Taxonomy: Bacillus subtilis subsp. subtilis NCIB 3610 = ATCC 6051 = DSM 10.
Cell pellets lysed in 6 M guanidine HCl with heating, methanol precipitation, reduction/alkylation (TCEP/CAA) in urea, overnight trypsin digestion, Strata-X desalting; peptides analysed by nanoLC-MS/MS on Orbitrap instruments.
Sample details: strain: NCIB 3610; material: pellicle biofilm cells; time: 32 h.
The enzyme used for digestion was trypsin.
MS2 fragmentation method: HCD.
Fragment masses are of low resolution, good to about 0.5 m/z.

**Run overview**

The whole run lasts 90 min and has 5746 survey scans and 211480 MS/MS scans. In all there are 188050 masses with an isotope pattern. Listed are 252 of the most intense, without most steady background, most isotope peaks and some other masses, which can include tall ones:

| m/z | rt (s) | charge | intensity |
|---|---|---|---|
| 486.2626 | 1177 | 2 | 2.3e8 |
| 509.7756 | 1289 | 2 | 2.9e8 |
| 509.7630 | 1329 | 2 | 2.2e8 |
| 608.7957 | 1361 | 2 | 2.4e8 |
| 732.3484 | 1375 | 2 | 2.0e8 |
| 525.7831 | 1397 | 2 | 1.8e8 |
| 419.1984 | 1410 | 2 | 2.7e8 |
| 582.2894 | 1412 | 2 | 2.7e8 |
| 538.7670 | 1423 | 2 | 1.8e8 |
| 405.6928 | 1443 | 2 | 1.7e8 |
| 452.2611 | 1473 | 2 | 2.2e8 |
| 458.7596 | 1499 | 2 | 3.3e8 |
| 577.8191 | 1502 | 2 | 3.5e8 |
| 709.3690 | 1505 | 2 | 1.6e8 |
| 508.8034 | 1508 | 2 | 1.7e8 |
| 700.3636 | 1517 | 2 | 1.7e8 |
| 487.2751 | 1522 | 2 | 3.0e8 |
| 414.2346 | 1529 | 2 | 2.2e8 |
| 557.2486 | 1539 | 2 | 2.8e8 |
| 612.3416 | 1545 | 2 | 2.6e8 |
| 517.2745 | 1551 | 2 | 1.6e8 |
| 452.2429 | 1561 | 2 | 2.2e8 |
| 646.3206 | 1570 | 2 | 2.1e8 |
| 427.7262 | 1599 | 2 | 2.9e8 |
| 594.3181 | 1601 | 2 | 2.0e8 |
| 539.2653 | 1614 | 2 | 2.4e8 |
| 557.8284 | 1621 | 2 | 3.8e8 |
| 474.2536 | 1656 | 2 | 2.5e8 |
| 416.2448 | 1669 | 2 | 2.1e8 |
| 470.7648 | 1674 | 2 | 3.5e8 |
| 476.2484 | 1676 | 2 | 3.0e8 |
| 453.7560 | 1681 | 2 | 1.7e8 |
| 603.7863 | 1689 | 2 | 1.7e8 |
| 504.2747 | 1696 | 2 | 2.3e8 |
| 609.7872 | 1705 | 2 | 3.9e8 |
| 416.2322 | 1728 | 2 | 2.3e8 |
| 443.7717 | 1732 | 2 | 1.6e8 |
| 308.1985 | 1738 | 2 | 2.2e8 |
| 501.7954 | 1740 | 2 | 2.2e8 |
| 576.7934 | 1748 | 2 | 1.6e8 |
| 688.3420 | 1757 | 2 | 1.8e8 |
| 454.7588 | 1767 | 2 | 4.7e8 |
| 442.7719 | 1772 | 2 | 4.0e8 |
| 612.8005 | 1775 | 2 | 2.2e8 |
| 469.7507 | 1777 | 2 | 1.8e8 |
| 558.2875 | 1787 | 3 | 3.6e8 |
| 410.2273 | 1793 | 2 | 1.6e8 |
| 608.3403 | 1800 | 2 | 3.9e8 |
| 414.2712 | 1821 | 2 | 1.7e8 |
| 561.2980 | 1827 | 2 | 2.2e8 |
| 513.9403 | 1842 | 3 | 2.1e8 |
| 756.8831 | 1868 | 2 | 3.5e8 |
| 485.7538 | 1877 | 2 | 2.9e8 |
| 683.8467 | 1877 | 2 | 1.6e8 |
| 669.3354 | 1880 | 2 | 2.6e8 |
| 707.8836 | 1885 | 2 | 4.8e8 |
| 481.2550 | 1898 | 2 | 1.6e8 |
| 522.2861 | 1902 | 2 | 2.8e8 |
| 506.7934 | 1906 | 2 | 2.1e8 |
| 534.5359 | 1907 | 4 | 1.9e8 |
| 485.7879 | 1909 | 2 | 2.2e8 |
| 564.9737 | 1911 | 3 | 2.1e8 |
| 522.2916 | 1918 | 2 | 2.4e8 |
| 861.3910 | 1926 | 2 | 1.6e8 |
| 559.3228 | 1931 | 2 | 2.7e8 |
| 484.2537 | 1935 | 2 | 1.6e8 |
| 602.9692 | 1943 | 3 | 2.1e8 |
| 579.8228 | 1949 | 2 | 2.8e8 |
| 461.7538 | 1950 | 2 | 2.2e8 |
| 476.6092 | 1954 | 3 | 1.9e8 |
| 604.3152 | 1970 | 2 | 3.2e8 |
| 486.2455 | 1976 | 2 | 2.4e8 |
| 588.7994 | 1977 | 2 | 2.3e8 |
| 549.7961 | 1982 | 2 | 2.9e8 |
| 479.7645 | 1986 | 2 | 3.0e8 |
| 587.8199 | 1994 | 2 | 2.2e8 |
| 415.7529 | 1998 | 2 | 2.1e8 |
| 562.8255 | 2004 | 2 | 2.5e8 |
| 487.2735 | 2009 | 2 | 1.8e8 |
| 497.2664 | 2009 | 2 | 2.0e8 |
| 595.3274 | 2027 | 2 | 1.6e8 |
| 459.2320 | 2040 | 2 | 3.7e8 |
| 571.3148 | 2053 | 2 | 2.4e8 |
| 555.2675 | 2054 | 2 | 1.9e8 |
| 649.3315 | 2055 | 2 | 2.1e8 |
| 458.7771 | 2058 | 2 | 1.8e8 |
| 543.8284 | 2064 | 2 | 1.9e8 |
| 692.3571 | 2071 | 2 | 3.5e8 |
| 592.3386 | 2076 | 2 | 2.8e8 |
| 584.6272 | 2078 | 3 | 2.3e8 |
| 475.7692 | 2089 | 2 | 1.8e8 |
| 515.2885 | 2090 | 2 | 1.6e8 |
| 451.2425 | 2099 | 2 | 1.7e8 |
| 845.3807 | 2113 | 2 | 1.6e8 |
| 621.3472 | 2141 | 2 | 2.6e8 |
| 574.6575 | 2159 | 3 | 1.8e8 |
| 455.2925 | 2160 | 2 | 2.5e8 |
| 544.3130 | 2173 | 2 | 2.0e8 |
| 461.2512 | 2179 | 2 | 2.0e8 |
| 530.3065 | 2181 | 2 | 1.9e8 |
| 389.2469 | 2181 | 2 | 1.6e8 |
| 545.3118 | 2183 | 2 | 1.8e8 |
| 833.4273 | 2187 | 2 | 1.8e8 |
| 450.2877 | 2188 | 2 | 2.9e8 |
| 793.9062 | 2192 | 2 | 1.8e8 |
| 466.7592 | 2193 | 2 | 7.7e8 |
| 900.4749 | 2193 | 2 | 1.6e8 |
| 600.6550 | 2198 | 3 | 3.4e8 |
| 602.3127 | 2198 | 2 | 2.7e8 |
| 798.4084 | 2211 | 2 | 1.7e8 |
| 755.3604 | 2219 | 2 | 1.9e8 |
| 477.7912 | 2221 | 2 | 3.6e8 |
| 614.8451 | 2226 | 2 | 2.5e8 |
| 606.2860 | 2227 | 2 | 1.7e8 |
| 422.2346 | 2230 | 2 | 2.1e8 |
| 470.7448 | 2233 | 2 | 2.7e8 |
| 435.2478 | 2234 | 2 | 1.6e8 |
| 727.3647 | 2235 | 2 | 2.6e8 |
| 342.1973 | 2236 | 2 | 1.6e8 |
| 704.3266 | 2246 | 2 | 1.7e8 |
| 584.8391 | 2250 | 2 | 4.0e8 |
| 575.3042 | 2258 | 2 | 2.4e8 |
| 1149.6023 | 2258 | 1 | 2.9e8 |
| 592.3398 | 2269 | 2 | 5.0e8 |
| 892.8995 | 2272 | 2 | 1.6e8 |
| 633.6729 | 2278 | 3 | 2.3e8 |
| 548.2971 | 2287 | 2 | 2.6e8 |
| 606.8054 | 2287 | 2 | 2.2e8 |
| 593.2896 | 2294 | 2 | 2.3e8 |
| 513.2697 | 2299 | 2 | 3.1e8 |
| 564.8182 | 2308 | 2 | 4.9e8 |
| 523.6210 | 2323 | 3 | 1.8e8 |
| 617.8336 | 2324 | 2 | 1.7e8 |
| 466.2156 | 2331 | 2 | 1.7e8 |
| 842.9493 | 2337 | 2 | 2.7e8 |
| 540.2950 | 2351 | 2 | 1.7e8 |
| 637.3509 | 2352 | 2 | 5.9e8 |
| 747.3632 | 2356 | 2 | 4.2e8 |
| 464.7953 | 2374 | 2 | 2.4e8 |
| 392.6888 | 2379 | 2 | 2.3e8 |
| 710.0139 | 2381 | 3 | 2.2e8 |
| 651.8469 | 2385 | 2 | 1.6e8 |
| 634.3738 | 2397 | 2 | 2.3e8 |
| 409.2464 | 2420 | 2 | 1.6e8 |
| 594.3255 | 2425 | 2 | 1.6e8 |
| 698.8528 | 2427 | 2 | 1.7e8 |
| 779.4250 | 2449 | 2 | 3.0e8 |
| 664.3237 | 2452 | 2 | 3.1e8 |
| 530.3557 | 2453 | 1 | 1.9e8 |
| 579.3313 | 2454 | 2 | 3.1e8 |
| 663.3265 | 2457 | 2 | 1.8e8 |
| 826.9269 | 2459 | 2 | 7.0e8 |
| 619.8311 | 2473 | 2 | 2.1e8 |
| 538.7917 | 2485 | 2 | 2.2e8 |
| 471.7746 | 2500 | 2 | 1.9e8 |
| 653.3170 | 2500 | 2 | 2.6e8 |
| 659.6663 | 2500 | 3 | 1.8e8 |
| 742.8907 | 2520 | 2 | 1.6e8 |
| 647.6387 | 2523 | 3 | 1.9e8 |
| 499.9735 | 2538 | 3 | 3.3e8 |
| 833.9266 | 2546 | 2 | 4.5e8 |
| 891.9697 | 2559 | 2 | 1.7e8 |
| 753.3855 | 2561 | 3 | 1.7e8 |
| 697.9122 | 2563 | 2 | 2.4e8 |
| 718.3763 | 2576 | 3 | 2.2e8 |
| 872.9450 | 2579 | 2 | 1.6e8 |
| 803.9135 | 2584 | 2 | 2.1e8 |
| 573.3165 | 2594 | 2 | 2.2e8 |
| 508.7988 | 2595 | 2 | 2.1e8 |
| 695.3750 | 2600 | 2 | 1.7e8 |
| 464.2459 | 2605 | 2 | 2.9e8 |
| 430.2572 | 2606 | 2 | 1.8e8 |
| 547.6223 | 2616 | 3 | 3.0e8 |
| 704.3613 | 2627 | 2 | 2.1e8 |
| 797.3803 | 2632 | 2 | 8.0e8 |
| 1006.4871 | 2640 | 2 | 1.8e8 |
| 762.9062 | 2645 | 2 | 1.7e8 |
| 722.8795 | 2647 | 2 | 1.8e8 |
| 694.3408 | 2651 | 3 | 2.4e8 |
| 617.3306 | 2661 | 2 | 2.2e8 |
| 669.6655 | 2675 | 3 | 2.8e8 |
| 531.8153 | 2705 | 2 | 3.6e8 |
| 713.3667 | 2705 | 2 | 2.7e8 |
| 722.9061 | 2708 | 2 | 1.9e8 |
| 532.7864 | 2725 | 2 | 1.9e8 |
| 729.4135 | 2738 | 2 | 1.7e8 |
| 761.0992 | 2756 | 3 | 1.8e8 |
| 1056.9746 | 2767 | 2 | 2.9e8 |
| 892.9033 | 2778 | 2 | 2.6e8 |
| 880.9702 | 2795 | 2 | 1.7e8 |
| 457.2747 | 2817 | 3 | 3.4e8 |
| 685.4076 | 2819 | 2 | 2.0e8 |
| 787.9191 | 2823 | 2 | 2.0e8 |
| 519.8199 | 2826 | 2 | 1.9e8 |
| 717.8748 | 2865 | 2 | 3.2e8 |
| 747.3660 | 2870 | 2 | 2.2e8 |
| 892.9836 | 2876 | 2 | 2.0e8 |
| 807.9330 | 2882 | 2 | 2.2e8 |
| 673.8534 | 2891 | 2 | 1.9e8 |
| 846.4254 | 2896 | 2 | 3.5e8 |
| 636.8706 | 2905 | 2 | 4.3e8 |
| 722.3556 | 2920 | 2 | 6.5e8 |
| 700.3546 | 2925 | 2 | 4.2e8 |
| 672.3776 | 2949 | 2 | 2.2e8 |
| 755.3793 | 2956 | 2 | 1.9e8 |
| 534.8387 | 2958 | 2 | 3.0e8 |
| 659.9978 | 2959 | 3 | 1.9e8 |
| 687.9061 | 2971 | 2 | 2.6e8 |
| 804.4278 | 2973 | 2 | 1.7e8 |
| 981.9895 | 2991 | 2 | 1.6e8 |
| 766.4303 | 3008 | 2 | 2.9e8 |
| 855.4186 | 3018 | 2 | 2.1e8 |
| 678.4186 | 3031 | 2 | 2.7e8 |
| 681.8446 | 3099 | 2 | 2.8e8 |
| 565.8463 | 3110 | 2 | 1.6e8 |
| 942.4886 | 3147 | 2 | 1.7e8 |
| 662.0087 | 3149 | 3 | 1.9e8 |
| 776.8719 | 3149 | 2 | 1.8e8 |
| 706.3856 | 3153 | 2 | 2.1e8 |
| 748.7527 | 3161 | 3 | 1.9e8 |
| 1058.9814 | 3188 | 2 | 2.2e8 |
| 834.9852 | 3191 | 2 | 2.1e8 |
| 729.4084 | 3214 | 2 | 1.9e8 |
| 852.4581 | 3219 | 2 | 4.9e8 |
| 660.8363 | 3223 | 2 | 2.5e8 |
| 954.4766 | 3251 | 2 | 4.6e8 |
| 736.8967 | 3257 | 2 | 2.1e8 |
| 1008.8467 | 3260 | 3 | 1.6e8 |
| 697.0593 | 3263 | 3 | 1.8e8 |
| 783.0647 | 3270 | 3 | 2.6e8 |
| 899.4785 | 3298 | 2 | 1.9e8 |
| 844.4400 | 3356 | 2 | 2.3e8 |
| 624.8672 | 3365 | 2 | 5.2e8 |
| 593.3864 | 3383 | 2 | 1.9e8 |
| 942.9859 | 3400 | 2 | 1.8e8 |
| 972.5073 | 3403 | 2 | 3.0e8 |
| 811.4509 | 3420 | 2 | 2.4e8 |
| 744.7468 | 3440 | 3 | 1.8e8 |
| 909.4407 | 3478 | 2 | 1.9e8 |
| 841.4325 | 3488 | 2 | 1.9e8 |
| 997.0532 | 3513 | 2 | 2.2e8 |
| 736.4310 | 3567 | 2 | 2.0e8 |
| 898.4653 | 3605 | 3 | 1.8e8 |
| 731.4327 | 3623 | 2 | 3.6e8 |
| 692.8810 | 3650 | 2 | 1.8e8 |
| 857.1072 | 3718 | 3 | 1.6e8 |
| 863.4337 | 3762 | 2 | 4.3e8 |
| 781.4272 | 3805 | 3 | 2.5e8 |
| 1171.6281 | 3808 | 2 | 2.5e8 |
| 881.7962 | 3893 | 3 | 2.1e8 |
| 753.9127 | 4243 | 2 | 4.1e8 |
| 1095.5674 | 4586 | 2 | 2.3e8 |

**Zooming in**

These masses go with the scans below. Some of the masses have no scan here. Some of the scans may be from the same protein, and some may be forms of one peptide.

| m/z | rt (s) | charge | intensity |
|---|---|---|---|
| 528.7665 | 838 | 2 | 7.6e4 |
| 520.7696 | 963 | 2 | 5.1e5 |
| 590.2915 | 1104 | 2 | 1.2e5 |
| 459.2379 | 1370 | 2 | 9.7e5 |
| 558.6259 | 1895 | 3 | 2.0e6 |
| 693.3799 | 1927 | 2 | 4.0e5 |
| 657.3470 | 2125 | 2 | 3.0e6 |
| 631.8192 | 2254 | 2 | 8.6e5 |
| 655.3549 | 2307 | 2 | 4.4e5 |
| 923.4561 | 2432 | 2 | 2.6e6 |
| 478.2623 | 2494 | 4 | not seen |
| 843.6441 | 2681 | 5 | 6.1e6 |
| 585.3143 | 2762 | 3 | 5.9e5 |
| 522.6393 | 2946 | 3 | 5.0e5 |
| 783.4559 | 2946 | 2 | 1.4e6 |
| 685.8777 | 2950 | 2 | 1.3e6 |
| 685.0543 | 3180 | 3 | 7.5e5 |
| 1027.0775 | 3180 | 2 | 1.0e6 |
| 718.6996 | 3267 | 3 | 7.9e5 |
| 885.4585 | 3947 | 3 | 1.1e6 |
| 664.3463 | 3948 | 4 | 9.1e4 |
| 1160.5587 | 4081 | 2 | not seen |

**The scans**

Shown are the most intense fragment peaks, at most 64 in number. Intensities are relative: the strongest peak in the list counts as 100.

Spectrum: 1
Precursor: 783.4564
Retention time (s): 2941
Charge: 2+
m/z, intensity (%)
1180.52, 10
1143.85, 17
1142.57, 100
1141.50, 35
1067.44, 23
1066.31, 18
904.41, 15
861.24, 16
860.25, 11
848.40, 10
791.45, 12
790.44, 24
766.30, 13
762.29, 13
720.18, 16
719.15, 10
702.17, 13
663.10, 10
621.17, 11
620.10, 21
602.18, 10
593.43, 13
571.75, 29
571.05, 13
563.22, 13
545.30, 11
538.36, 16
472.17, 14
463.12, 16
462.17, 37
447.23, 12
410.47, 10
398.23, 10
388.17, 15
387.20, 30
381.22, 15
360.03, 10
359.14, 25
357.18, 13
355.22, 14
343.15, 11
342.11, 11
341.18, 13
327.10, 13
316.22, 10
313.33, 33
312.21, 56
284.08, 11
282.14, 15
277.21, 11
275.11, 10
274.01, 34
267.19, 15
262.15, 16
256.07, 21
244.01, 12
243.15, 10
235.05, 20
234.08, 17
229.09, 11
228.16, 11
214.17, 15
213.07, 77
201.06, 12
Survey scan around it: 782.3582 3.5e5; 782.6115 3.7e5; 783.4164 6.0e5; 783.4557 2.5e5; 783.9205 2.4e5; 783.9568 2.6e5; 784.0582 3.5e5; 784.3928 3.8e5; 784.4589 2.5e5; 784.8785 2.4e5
Assigned peaks: y2 +SR = 262.15, y4 +NA = 447.23, y7^2+ +QGE = 381.22, y8 +V = 860.25, y11 +PAL = 1141.50, b2 +VI = 213.07, b3 +V = 312.21, b6 +LPA = 593.43, y2-18 = 244.01, a3 = 284.08
Peptide: VIVLPALVQGENASR
Assignment confidence: almost certain, 99%
Lower-ranked matches: none close
Protein: Exodeoxyribonuclease 7 large subunit (xseA, P54521)

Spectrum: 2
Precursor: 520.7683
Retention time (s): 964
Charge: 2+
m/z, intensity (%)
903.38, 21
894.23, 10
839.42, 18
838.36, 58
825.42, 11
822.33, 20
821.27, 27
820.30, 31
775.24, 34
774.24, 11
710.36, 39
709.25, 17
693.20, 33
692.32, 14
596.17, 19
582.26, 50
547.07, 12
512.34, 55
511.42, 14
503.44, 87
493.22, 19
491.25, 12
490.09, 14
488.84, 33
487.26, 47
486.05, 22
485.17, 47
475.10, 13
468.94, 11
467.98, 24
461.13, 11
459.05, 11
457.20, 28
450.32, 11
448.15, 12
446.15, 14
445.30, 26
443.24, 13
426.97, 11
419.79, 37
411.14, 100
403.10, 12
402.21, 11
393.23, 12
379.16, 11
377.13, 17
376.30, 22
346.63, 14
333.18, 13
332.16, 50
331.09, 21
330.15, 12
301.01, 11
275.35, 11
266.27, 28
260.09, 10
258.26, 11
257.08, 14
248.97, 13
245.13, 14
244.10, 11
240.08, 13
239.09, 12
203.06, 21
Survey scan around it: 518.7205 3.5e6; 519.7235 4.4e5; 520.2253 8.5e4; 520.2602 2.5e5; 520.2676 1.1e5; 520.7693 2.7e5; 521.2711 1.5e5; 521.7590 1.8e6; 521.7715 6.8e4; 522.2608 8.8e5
Assigned peaks: y3 +GQK = 332.16, y4 +L = 445.30, y5 +H = 582.26, y6 +Q = 710.36, y7 +Q = 838.36, y7^2+ = 419.79, y8^2+ +M = 485.17, b2 +AM = 203.06, b3 +Q = 331.09, b5 +QH = 596.17, b6 +L = 709.25, b6-17 or y6-18 = 692.32, y7 isotope = 839.42
Peptide: AMQQHLGQK
Assignment confidence: almost certain, 99%
Lower-ranked matches: none close
Protein: Exodeoxyribonuclease 7 large subunit (xseA, P54521)

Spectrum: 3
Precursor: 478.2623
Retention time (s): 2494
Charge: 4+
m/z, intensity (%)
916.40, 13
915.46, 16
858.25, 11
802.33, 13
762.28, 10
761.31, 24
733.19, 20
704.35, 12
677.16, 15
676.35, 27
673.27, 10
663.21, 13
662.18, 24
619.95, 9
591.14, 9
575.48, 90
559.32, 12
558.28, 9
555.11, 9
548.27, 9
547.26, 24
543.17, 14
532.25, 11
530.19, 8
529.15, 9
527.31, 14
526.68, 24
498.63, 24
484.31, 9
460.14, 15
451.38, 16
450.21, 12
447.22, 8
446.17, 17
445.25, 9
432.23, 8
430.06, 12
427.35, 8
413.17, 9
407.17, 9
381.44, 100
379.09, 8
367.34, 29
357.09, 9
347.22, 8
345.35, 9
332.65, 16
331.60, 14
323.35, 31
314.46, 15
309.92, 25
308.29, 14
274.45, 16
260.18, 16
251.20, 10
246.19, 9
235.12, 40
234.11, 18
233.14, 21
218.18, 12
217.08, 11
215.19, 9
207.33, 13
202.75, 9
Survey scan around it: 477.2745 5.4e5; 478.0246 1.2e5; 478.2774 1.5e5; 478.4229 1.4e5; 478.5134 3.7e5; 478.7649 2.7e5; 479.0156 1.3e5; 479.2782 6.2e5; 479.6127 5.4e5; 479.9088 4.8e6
Assigned peaks: y2 +IK = 260.18, y3 +W = 446.17, y4 +I = 559.32, y5 +N = 673.27, y6 +E = 802.33, y7 +L = 915.46, y8^2+ +H = 526.68, y9^2+ +P = 575.48, b3 +RKF = 432.23, b4 +D = 547.26, b5^2+ +V = 323.35, b6 +D = 761.31, b6^2+ = 381.44, b11^2+ = 676.35, b4 isotope = 548.27, b6 isotope = 762.28
Peptide: RKFDVDPHLENIWIK
Assignment confidence: almost certain, 99%
Lower-ranked matches: none close
Protein: Exodeoxyribonuclease 7 large subunit (xseA, P54521)

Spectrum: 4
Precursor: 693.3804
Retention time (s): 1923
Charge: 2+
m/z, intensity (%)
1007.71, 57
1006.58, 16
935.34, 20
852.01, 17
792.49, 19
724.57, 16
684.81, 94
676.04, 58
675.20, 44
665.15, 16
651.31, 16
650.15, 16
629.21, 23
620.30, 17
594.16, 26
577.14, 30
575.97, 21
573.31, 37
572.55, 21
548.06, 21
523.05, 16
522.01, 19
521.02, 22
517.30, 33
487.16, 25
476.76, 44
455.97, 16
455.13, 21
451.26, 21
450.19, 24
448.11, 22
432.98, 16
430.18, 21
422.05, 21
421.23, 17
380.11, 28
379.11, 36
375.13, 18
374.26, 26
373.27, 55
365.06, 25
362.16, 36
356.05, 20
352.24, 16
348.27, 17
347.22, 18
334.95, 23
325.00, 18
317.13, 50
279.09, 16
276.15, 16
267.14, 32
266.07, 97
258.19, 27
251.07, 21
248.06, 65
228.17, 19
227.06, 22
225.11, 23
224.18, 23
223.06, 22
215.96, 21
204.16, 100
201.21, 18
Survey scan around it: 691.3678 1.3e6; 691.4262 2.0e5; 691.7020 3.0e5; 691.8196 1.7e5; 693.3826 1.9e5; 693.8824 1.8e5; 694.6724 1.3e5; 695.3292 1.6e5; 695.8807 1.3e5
Assigned peaks: y2 +GK = 204.16, y3 +L = 317.13, y5 +TV = 517.30, y7 +FQ = 792.49, y9 +SQ = 1007.71, y10^2+ +H = 573.31, b3 +QLH = 379.11, b5 +SQ = 594.16, b2-18 = 224.18, b2-17 = 225.11, b3-17 = 362.16, b4-18 = 448.11, b5-17 = 577.14
Peptide: QLHSQFQTVLGK
Assignment confidence: almost certain, 99%
Lower-ranked matches: none close
Protein: Exodeoxyribonuclease 7 large subunit (xseA, P54521)

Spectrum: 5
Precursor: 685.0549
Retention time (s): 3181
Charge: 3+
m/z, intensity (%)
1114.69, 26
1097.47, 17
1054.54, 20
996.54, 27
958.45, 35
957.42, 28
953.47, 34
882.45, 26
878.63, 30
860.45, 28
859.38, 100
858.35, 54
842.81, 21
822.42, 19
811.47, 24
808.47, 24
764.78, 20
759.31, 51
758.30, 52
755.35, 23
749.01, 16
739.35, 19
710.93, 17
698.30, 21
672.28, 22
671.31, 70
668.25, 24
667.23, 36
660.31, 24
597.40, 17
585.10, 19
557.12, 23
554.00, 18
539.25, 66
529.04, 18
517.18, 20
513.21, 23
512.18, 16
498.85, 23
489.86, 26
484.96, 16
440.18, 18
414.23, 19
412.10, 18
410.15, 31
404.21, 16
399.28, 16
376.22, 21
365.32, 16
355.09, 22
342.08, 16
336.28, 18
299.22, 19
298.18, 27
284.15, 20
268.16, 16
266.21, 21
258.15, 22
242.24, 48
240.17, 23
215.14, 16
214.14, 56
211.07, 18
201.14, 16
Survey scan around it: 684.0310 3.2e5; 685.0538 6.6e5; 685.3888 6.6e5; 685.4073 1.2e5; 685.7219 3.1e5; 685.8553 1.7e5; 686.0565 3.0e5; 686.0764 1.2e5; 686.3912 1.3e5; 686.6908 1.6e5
Assigned peaks: y7 = 671.31, y7^2+ = 336.28, y8 +S = 758.30, y9 +T = 859.38, y10 +V = 958.45, y12 +GV = 1114.69, y16^2+ = 749.01, y17^2+ +F = 822.42, y18^2+ +A = 858.35, b4 = 410.15, b10 = 996.54, b10^2+ = 498.85, b10-18^2+ = 489.86, a2 = 214.14, b5-18 or b11-18^2+ = 539.25, y7 isotope = 672.28, y9 isotope = 860.45
Peptide: QIPAFPATIGVVTSPTGAAVR
Assignment confidence: almost certain, 99%
Lower-ranked matches: none close
Protein: Exodeoxyribonuclease 7 large subunit (xseA, P54521)

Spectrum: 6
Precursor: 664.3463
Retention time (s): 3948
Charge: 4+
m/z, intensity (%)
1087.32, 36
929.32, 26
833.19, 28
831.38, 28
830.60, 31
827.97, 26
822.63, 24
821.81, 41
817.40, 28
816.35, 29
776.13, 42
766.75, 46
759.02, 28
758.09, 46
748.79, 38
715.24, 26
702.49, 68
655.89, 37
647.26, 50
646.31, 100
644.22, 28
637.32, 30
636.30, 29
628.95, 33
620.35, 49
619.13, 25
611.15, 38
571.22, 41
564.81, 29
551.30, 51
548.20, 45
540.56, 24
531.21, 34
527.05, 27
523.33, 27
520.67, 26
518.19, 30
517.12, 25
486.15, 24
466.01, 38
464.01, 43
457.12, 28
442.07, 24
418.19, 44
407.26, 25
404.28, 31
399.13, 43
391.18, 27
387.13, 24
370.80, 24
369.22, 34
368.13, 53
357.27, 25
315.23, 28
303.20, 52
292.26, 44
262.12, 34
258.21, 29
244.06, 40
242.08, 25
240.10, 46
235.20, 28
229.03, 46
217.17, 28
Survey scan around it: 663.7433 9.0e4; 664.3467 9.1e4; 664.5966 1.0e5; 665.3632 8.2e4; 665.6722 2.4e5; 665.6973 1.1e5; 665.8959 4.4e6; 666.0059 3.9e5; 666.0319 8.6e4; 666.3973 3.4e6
Assigned peaks: y2 +RK = 303.20, y3 +D = 418.19, y4 +L = 531.21, y5 +L = 644.22, y6 +A = 715.24, y7 +T = 816.35, y10^2+ +AQL = 564.81, y11^2+ +Q = 628.95, y12^2+ +F = 702.49, y13^2+ +Q = 766.75, y14^2+ +Q = 830.60, b2 +EQ = 258.21
Peptide: EQQFDLAYQQFQAQLTALLDRK
Assignment confidence: almost certain, 99%
Lower-ranked matches: none close
Protein: Exodeoxyribonuclease 7 large subunit (xseA, P54521)

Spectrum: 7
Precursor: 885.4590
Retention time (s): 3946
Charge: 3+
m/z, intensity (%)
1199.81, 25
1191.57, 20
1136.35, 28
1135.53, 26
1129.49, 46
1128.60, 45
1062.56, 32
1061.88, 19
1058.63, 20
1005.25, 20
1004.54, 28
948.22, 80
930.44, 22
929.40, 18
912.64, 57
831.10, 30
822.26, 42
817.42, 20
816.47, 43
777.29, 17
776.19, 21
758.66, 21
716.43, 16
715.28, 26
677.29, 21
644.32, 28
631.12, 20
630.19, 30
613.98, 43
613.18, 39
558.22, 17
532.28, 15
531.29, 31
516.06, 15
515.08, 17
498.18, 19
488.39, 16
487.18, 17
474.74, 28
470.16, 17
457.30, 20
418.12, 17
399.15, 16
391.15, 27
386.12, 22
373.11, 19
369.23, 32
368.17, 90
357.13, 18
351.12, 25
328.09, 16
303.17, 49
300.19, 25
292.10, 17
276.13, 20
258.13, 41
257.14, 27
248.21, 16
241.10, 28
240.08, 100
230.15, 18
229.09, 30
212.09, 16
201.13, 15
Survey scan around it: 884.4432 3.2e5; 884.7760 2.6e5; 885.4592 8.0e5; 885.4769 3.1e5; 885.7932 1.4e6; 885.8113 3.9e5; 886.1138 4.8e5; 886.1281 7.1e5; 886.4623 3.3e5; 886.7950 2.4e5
Same neutral mass as scan 6, at another charge and at about the same time. Shared peaks include that scan's b2, y2, y3, y4, y5, y6 and y7.
Assigned peaks: y2 +RK = 303.17, y3 +D = 418.12, y4 +L = 531.29, y5 +L = 644.32, y6 +A = 715.28, y7 +T = 816.47, y8 +L = 929.40, y10 +AQ = 1128.60, y17^2+ = 1004.54, y18^2+ +D = 1061.88, y19^2+ +F = 1135.53, b2 +EQ = 258.13, b3 +Q = 386.12, b18^2+ = 1062.56, b2-18 = 240.08, b3-18 = 368.17, b5-18 = 630.19, b3-18 isotope = 369.23, y7 isotope = 817.42
Peptide: EQQFDLAYQQFQAQLTALLDRK
Assignment confidence: almost certain, 99%
Lower-ranked matches: none close
Protein: Exodeoxyribonuclease 7 large subunit (xseA, P54521)

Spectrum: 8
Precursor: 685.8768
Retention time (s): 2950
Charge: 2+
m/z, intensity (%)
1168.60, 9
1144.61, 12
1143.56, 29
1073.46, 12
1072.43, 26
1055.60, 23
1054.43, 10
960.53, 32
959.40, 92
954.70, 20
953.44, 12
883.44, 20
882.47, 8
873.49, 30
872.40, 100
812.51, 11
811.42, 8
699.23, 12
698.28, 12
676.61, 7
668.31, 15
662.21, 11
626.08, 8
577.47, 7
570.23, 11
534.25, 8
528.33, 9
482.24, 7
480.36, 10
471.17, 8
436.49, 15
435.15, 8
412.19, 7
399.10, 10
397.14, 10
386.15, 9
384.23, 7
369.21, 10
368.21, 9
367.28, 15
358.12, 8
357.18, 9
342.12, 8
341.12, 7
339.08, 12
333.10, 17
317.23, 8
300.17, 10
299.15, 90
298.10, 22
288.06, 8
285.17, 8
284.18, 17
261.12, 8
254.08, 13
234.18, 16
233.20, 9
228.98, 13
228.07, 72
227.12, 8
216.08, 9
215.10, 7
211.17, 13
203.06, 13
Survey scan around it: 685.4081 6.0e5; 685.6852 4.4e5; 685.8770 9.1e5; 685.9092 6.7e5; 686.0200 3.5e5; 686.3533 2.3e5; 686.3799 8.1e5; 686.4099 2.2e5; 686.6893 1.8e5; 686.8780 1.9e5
Assigned peaks: y3 +MER = 435.15, y4 +V = 534.25, y5 +Q = 662.21, y7 +PL = 872.40, y8 +S = 959.40, y8^2+ = 480.36, y9 +L = 1072.43, y10 +A = 1143.56, b2 +LN = 228.07, b3 +A = 299.15, b4 +L = 412.19, b5-17 = 482.24, a4 = 384.23, a11 = 1168.60, a5 or y8-18^2+ = 471.17, y7 isotope = 873.49, y8 isotope = 960.53, y9 isotope = 1073.46, y10 isotope = 1144.61
Peptide: LNALSPLQVMER
Assignment confidence: almost certain, 99%
Lower-ranked matches: none close
Protein: Exodeoxyribonuclease 7 large subunit (xseA, P54521)

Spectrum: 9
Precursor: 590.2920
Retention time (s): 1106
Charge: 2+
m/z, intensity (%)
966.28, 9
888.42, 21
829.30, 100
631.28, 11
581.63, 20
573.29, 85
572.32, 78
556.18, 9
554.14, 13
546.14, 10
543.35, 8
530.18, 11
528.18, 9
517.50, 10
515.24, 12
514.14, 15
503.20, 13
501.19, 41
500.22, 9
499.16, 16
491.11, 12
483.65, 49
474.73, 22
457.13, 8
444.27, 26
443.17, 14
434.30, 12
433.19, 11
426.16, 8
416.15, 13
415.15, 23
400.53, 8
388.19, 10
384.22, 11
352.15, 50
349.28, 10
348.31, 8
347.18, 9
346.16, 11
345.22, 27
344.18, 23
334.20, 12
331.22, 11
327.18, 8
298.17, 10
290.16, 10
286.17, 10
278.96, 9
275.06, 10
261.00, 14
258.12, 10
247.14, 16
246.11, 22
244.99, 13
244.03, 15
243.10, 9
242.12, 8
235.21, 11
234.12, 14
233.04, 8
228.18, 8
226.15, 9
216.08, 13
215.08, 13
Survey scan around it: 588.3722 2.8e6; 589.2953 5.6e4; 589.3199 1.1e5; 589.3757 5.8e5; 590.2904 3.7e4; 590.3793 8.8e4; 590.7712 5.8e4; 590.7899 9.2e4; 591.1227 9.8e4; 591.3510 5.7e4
Assigned peaks: y4 = 530.18, y5 +T = 631.28, y7 +EQ = 888.42, b2-17 = 275.06, p-18^2+ = 581.63
Peptide: YQEQTNQLR
Assignment confidence: highly likely, 90%
Lower-ranked matches: none close
Protein: Exodeoxyribonuclease 7 large subunit (xseA, P54521)

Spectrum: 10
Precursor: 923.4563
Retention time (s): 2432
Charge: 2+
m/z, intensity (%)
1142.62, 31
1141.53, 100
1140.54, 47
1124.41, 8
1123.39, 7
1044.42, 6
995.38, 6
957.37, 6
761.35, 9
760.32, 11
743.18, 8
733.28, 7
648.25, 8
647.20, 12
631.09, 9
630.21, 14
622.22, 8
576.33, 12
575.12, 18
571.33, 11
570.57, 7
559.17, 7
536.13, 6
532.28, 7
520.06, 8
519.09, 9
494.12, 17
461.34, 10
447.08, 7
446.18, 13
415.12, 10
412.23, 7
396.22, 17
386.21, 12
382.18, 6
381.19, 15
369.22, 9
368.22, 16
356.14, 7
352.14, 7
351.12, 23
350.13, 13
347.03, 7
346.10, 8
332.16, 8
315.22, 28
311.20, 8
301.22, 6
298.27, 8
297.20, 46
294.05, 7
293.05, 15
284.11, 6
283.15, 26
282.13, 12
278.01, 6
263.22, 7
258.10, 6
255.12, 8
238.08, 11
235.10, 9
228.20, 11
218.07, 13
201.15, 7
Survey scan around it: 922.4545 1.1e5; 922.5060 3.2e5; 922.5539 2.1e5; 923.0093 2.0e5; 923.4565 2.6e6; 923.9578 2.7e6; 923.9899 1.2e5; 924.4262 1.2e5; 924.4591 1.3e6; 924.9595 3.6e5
Assigned peaks: y2 +AK = 218.07, y3 +Y = 381.19, y4 +L = 494.12, y5 +Q = 622.22, y10 = 1140.54, b3 +GGI = 228.20, b4 +S = 315.22, y2-17 = 201.15, y10-17 = 1123.39, b4-18 = 297.20, b5-18 = 396.22, b6-18 = 559.17, b11-17 = 1044.42, a5 = 386.21
Peptide: GGISVYEPSGNYQLYAK
Assignment confidence: highly likely, 90%
Lower-ranked matches: none close
Protein: Exodeoxyribonuclease 7 large subunit (xseA, P54521)

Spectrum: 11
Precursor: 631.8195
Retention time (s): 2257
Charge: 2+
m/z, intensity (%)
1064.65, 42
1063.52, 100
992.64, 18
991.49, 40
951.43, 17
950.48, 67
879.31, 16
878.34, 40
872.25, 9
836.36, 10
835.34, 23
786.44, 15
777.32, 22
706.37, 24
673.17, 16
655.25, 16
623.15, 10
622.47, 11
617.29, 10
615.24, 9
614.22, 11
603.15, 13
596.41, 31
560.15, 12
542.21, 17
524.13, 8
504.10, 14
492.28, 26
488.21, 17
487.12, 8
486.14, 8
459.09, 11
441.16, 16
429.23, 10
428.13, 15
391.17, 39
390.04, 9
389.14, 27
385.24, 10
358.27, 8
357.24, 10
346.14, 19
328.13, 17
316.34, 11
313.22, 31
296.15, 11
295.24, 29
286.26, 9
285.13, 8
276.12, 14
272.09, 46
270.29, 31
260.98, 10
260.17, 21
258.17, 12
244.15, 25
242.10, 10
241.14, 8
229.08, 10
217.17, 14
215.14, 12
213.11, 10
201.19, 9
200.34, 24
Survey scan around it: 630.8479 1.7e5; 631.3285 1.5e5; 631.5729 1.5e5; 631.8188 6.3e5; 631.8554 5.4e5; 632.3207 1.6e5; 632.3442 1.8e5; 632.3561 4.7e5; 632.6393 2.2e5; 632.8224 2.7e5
Assigned peaks: y2 +EK = 276.12, y3 +L = 389.14, y4 +V = 488.21, y5 +E = 617.29, y6 +C[Carbamidomethyl] = 777.32, y7 +T = 878.34, y8 +L = 991.49, b3 +DGV = 272.09, b4 +L = 385.24, b5 +T = 486.14, a3 = 244.15, a4 = 357.24, y3 isotope = 390.04, y7 isotope = 879.31, y8 isotope = 992.64
Peptide: DGVLTC[Carbamidomethyl]EVLEK
Assignment confidence: almost certain, 99%
Lower-ranked matches: none close
Protein: Exodeoxyribonuclease 7 large subunit (xseA, P54521)

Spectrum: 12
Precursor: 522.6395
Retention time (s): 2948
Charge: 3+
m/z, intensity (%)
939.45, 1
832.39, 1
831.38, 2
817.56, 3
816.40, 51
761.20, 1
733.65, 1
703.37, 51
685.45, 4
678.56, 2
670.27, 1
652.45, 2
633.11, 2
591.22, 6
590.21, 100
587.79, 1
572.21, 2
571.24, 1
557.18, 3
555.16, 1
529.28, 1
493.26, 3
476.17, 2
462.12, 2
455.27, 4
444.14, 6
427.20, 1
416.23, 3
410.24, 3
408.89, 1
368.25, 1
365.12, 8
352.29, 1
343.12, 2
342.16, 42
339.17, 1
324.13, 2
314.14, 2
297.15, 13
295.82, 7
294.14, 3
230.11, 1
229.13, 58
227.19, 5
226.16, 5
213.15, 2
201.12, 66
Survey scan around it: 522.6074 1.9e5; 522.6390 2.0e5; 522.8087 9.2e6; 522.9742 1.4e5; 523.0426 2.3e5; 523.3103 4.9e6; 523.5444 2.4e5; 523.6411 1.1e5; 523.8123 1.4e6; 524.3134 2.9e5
Assigned peaks: b2 +VI = 213.15, b6^2+ = 297.15, b3-18 = 294.14
Peptide: VIVLPALVQGENASR
Assignment confidence: highly likely, 90%
Lower-ranked matches: none close
Protein: Exodeoxyribonuclease 7 large subunit (xseA, P54521)

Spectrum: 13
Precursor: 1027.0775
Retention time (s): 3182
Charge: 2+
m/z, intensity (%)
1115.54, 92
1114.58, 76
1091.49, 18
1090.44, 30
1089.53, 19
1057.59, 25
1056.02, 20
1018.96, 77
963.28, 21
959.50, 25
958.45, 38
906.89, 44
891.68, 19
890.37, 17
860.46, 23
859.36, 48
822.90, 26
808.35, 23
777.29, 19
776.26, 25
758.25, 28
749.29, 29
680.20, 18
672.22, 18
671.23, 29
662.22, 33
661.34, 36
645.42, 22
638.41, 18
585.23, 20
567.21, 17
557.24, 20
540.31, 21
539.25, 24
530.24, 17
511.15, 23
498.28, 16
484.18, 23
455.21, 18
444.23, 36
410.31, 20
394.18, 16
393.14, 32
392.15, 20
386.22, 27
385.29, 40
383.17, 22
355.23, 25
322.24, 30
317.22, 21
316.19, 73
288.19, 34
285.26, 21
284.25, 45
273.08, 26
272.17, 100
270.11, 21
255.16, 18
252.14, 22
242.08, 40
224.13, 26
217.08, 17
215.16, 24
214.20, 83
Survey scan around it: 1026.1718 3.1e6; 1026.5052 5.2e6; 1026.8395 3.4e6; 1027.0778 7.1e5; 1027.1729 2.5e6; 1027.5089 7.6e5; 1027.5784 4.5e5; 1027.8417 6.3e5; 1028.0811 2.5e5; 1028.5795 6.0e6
Same neutral mass as scan 5, in a different charge state and at about the same time. Shared peaks include that scan's y7, y8, y9, y10 and y12.
Assigned peaks: y7 = 671.23, y8 +S = 758.25, y9 +T = 859.36, y10 +V = 958.45, y11 +V = 1057.59, y12 +G = 1114.58, y19^2+ = 906.89, b2 +QI = 242.08, b5 +PAF = 557.24, y5-18 = 455.21, b2-18 = 224.13, b4-18 = 392.15, b4-17 = 393.14, b5-18 = 539.25, b8-18 = 808.35, a2 = 214.20, p-17^2+ = 1018.96, y9 isotope = 860.46, y10 isotope = 959.50
Peptide: QIPAFPATIGVVTSPTGAAVR
Assignment confidence: almost certain, 99%
Lower-ranked matches: none close
Protein: Exodeoxyribonuclease 7 large subunit (xseA, P54521)

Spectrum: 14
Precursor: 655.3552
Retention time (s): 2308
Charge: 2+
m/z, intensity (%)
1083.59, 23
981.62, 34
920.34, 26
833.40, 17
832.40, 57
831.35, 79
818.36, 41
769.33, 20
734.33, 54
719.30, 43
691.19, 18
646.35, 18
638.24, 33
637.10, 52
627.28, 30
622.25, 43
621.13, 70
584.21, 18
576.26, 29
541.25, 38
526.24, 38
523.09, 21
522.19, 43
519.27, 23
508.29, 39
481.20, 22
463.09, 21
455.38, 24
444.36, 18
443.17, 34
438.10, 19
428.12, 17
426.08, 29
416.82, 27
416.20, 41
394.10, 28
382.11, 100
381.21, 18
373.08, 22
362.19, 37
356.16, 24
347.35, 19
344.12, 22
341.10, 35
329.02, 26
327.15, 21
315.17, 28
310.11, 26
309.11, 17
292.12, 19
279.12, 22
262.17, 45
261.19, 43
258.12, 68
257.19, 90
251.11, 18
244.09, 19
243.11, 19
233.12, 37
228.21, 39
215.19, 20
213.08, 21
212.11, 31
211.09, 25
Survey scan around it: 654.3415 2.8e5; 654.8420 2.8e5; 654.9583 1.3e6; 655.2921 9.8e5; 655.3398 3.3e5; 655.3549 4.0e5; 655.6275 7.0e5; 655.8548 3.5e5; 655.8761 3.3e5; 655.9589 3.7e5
Assigned peaks: y5 = 519.27, y7 +TV = 719.30, y8 +V = 818.36, y9 +Y = 981.62, b4 = 329.02, y3-17 = 344.12, p-18^2+ = 646.35
Peptide: GEAAYVTVSALTK
Assignment confidence: highly likely, 90%
Lower-ranked matches: none close
Protein: Exodeoxyribonuclease 7 large subunit (xseA, P54521)

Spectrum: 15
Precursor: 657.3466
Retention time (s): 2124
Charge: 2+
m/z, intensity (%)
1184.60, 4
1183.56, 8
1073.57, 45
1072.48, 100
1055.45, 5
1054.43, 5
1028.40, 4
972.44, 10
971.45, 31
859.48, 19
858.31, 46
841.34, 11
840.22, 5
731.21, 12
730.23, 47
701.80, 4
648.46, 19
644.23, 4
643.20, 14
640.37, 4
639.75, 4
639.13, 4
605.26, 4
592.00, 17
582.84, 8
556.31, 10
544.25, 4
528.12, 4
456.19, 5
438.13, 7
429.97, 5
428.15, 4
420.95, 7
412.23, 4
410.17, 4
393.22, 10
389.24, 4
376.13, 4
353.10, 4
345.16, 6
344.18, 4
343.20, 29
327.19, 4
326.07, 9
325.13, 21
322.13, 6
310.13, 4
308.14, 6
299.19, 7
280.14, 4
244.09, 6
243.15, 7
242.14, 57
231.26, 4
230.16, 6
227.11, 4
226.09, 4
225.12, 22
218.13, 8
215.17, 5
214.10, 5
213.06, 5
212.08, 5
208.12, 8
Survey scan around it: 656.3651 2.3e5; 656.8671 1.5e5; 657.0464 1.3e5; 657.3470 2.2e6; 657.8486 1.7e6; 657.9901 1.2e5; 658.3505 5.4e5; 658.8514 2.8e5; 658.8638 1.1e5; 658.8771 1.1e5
Assigned peaks: y2 +FR = 322.13, y3 +A = 393.22, y4 +Y = 556.31, y5 +S = 643.20, y6 +S = 730.23, y7 +Q = 858.31, y8 +L = 971.45, y9 +T = 1072.48, b2 +IQ = 242.14, b3 +T = 343.20, b4 +L = 456.19, y3-17 = 376.13, y7-17 = 841.34, y9-18 = 1054.43, y10-17 = 1183.56, y10-18^2+ = 592.00, b2-17 = 225.12, b3-18 = 325.13, a2 = 214.10, a4 = 428.15, p-18^2+ = 648.46, y5 isotope = 644.23, y6 isotope = 731.21, y7 isotope = 859.48, y8 isotope = 972.44, y9 isotope = 1073.57, y10-17 isotope = 1184.60
Peptide: IQTLQSSYAFR
Assignment confidence: almost certain, 99%
Lower-ranked matches: none close
Protein: Exodeoxyribonuclease 7 large subunit (xseA, P54521)

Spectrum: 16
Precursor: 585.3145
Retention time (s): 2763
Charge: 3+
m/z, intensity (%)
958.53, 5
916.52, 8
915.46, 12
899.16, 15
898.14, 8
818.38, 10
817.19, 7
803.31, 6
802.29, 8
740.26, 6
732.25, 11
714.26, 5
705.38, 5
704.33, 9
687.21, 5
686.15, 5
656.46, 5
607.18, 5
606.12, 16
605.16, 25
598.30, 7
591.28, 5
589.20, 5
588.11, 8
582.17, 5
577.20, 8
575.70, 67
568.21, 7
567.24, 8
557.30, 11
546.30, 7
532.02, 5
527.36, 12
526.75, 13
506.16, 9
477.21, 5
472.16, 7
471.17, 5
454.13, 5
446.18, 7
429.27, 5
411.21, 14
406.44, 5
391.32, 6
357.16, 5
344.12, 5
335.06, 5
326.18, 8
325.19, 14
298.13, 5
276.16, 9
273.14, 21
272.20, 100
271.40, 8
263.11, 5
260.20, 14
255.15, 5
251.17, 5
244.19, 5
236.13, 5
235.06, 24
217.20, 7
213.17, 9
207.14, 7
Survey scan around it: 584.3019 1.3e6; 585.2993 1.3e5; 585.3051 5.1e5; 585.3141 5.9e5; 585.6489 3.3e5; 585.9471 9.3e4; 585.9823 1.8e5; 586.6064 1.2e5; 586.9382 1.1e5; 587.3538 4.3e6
Against scan 3, the neutral mass is about 156.10 Da lighter. Recurring here: scan 3's y2, y3, y6, y7, y8^2+ and y9^2+. Moved by the same mass, divided by the ion's charge: scan 3's b3 to 276.16 (b2 here), b4 to 391.32 (b3 here), b6 to 605.16 (b5 here), b11^2+ to 598.30 (b10^2+ here).
Assigned peaks: y2 +IK = 260.20, y3 +W = 446.18, y6 +ENI = 802.29, y7 +L = 915.46, y8^2+ +H = 526.75, y9^2+ +P = 575.70, b2 +KF = 276.16, b3 +D = 391.32, b5 +VD = 605.16, b10^2+ = 598.30, b4-18 = 472.16, b7-18^2+ = 411.21, a5 = 577.20, y7 isotope = 916.52
Peptide: KFDVDPHLENIWIK
Assignment confidence: almost certain, 99%
Lower-ranked matches: none close
Protein: Exodeoxyribonuclease 7 large subunit (xseA, P54521)

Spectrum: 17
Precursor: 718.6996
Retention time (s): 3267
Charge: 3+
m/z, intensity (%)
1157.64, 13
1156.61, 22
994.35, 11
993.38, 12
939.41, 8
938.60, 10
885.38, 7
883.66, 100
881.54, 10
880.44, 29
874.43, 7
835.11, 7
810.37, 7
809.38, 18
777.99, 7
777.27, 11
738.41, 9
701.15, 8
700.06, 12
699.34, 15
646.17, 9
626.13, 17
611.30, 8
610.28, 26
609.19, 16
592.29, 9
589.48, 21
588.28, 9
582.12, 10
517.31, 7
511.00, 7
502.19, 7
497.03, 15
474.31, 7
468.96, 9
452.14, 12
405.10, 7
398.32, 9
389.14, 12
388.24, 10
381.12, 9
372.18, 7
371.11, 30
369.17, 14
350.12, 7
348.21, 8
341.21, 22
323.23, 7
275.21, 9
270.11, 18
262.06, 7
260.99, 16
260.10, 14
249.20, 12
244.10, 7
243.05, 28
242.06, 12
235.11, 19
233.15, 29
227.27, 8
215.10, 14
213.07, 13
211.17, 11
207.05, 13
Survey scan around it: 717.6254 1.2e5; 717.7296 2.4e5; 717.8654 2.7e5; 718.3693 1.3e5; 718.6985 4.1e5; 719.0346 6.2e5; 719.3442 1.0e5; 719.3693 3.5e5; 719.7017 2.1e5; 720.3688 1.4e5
Assigned peaks: y2 +KK = 275.21, y3 +L = 388.24, y4 +E = 517.31, y6 +YE = 809.38, y6^2+ = 405.10, y7 +A = 880.44, y8 +L = 993.38, y9 +Y = 1156.61, y12^2+ +GAL = 699.34, y14^2+ +GV = 777.27, y15^2+ +D = 835.11, y16^2+ +P = 883.66, y16^3+ = 589.48, b2 +EM = 260.99, b3 +Q = 389.14, b9 = 885.38, y16-18^2+ = 874.43, y17-18^2+ = 938.60, b2-18 = 243.05, b3-18 = 371.11, b3-18 isotope = 372.18, y7 isotope = 881.54, y9 isotope = 1157.64
Peptide: EMQPDGVGALYLAYEELKK
Assignment confidence: almost certain, 99%
Lower-ranked matches: none close
Protein: Exodeoxyribonuclease 7 large subunit (xseA, P54521)

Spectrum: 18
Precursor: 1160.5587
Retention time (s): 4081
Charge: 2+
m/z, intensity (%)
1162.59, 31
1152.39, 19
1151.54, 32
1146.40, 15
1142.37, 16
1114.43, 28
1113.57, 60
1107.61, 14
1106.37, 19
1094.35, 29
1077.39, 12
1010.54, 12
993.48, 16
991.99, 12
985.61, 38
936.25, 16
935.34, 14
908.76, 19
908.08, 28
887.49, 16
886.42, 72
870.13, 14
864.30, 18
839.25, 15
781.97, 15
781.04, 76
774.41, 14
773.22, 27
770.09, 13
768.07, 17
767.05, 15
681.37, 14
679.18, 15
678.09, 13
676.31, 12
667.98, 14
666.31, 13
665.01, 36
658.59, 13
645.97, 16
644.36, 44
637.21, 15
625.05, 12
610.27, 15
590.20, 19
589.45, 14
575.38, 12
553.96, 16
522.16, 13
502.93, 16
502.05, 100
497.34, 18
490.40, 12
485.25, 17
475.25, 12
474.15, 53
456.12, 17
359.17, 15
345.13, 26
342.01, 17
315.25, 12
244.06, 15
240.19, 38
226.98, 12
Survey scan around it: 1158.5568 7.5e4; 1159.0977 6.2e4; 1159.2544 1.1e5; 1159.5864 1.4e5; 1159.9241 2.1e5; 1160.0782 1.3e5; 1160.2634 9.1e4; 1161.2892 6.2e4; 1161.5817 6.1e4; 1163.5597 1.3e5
Assigned peaks: y3 +AVR = 345.13, y4 +E = 474.15, y6 +GL = 644.36, y7 +E = 773.22, y8 +L = 886.42, y9 +V = 985.61, y10 +Q = 1113.57, b2 +[Gln->pyro-Glu]-QQ = 240.19, b4 +FD = 502.05, b5 +Y = 665.01, b7 +NE = 908.08, b9 +DA = 1094.35, y4-18 = 456.12, b9-17 = 1077.39, a3 = 359.17, a5 = 637.21, p-18^2+ = 1151.54, y4 isotope = 475.25, b4 isotope = 502.93, y7 isotope = 774.41, y8 isotope = 887.49, y10 isotope = 1114.43
Peptide: [Gln->pyro-Glu]-QQFDYNEDAIQVLEGLEAVR
Assignment confidence: almost certain, 99%
Lower-ranked matches: none close
Protein: DNA topoisomerase 4 subunit B (parE, Q59192)

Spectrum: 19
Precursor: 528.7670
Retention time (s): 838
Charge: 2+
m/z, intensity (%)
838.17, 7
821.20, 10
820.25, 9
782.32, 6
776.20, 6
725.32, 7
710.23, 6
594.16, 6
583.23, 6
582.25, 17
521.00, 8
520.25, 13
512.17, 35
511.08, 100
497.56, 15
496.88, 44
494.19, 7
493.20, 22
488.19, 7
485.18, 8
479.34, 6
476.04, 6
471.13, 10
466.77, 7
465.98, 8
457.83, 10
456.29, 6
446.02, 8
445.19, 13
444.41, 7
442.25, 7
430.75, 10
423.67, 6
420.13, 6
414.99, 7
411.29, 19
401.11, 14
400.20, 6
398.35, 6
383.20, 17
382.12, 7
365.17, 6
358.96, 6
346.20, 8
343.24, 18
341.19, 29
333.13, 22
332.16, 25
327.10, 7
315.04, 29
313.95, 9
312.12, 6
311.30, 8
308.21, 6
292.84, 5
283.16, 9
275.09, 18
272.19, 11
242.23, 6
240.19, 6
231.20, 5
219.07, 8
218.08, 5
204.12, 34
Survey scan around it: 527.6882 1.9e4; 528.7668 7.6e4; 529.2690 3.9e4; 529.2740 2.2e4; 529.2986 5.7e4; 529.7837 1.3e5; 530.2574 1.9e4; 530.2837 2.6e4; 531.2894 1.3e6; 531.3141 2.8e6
Compared with scan 2, the neutral mass is about 16.00 Da heavier. Recurring here: that scan's y3, y4, y5 and y6. Shifted by that mass, divided by the ion's charge: that scan's b2 to 219.07, b6 to 725.32, y8^2+ to 493.20.
Assigned peaks: y2 +QK = 275.09, y3 +G = 332.16, y4 +L = 445.19, y5 +H = 582.25, y6 +Q = 710.23, y8^2+ +M[Oxidation]Q = 493.20, b2 +AM[Oxidation] = 219.07, b6 = 725.32, b7 +G = 782.32, y3-17 = 315.04, b5-18 = 594.16, y5 isotope = 583.23
Peptide: AM[Oxidation]QQHLGQK
Assignment confidence: almost certain, 99%
Lower-ranked matches: none close
Protein: Exodeoxyribonuclease 7 large subunit (xseA, P54521)

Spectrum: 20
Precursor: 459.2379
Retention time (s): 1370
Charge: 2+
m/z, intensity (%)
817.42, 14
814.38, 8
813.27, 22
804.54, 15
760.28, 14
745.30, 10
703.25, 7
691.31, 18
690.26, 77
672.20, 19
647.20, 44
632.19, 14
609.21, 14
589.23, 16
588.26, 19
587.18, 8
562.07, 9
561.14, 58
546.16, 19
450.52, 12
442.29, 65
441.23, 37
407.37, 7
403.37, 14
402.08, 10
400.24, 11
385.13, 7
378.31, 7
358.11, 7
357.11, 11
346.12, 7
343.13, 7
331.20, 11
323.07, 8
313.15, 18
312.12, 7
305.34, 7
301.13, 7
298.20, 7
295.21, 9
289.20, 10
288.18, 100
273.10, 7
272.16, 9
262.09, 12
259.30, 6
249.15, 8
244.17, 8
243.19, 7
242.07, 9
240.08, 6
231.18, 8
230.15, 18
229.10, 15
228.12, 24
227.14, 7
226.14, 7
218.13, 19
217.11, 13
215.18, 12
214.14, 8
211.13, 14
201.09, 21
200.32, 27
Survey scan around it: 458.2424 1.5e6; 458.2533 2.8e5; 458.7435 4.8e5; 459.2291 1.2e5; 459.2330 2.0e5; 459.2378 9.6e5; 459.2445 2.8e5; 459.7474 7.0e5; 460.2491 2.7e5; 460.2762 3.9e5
Assigned peaks: y2 +IR = 288.18, y3 +D = 403.37, y5 +GT = 561.14, y6 +E = 690.26, b2 +NL = 228.12, b3 +E = 357.11, y3-18 = 385.13, b2-17 = 211.13, p-18^2+ = 450.52, y5 isotope = 562.07, y6 isotope = 691.31
Peptide: NLEGTDIR
Assignment confidence: highly likely, 95%
Lower-ranked matches: none close
Protein: DNA topoisomerase 4 subunit B (parE, Q59192)

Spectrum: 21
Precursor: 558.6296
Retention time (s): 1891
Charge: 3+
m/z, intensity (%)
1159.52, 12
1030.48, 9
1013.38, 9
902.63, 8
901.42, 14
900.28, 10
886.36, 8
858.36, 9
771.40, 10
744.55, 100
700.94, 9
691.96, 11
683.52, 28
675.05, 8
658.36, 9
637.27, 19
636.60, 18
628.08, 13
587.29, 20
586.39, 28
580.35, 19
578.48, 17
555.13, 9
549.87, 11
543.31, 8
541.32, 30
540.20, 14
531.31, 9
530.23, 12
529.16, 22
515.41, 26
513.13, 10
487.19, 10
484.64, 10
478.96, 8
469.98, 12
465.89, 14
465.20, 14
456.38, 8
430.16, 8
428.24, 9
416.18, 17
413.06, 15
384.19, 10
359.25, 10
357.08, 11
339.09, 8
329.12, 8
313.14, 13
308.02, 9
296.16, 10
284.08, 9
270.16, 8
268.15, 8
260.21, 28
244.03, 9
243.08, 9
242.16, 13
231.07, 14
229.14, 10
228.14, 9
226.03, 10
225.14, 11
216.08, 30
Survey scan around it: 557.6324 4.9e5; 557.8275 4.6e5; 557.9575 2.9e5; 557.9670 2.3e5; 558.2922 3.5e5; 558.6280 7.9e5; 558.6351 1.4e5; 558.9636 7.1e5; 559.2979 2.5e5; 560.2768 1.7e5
Assigned peaks: y2 +IK = 260.21, y5 +RLE = 658.36, y8 +EQD = 1030.48, y9 +E = 1159.52, y9^2+ = 580.35, y11^2+ +QI = 700.94, y12^2+ +S = 744.55, b5 = 515.41, y2-18 = 242.16, b4-18 = 384.19, b8 or y7 = 901.42
Peptide: SVSQIEEQDRLEIK
Assignment confidence: almost certain, 99%
Lower-ranked matches: none close
Protein: Exodeoxyribonuclease 7 large subunit (xseA, P54521)

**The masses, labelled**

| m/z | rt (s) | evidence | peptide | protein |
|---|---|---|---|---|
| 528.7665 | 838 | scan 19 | AM[Oxidation]QQHLGQK | xseA |
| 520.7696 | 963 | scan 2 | AMQQHLGQK | xseA |
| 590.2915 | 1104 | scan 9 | YQEQTNQLR | xseA |
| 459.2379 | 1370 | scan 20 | NLEGTDIR | parE |
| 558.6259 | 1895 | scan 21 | SVSQIEEQDRLEIK | xseA |
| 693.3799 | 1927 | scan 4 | QLHSQFQTVLGK | xseA |
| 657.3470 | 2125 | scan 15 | IQTLQSSYAFR | xseA |
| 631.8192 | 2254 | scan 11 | DGVLTC[Carbamidomethyl]EVLEK | xseA |
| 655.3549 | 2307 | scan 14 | GEAAYVTVSALTK | xseA |
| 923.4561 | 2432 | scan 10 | GGISVYEPSGNYQLYAK | xseA |
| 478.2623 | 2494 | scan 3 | RKFDVDPHLENIWIK | xseA |
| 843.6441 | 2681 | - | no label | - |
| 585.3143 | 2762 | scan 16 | KFDVDPHLENIWIK | xseA |
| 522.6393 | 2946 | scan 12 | VIVLPALVQGENASR | xseA |
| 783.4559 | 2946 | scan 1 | VIVLPALVQGENASR | xseA |
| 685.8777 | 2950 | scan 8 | LNALSPLQVMER | xseA |
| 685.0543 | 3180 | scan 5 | QIPAFPATIGVVTSPTGAAVR | xseA |
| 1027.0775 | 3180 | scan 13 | QIPAFPATIGVVTSPTGAAVR | xseA |
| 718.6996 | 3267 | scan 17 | EMQPDGVGALYLAYEELKK | xseA |
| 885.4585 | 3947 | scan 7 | EQQFDLAYQQFQAQLTALLDRK | xseA |
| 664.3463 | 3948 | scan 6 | EQQFDLAYQQFQAQLTALLDRK | xseA |
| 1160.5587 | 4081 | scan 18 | [Gln->pyro-Glu]-QQFDYNEDAIQVLEGLEAVR | parE |

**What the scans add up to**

- Scans 1, 2, 3, 4, 5, 6, 7, 8, 9, 10, 11, 12, 13, 14, 15, 16, 17, 19 and 21: 15 peptides of Exodeoxyribonuclease 7 large subunit (xseA, P54521). These scans cover residues 2-14, 18-32, 83-118, 133-153, 168-182, 283-291, 295-305, 315-336, 363-371, 380-403, 417-430 and 433-443 of its 448 residues.
- Scans 18 and 20: 2 peptides of DNA topoisomerase 4 subunit B (parE, Q59192). These scans cover residues 5-24 and 310-317 of its 655 residues.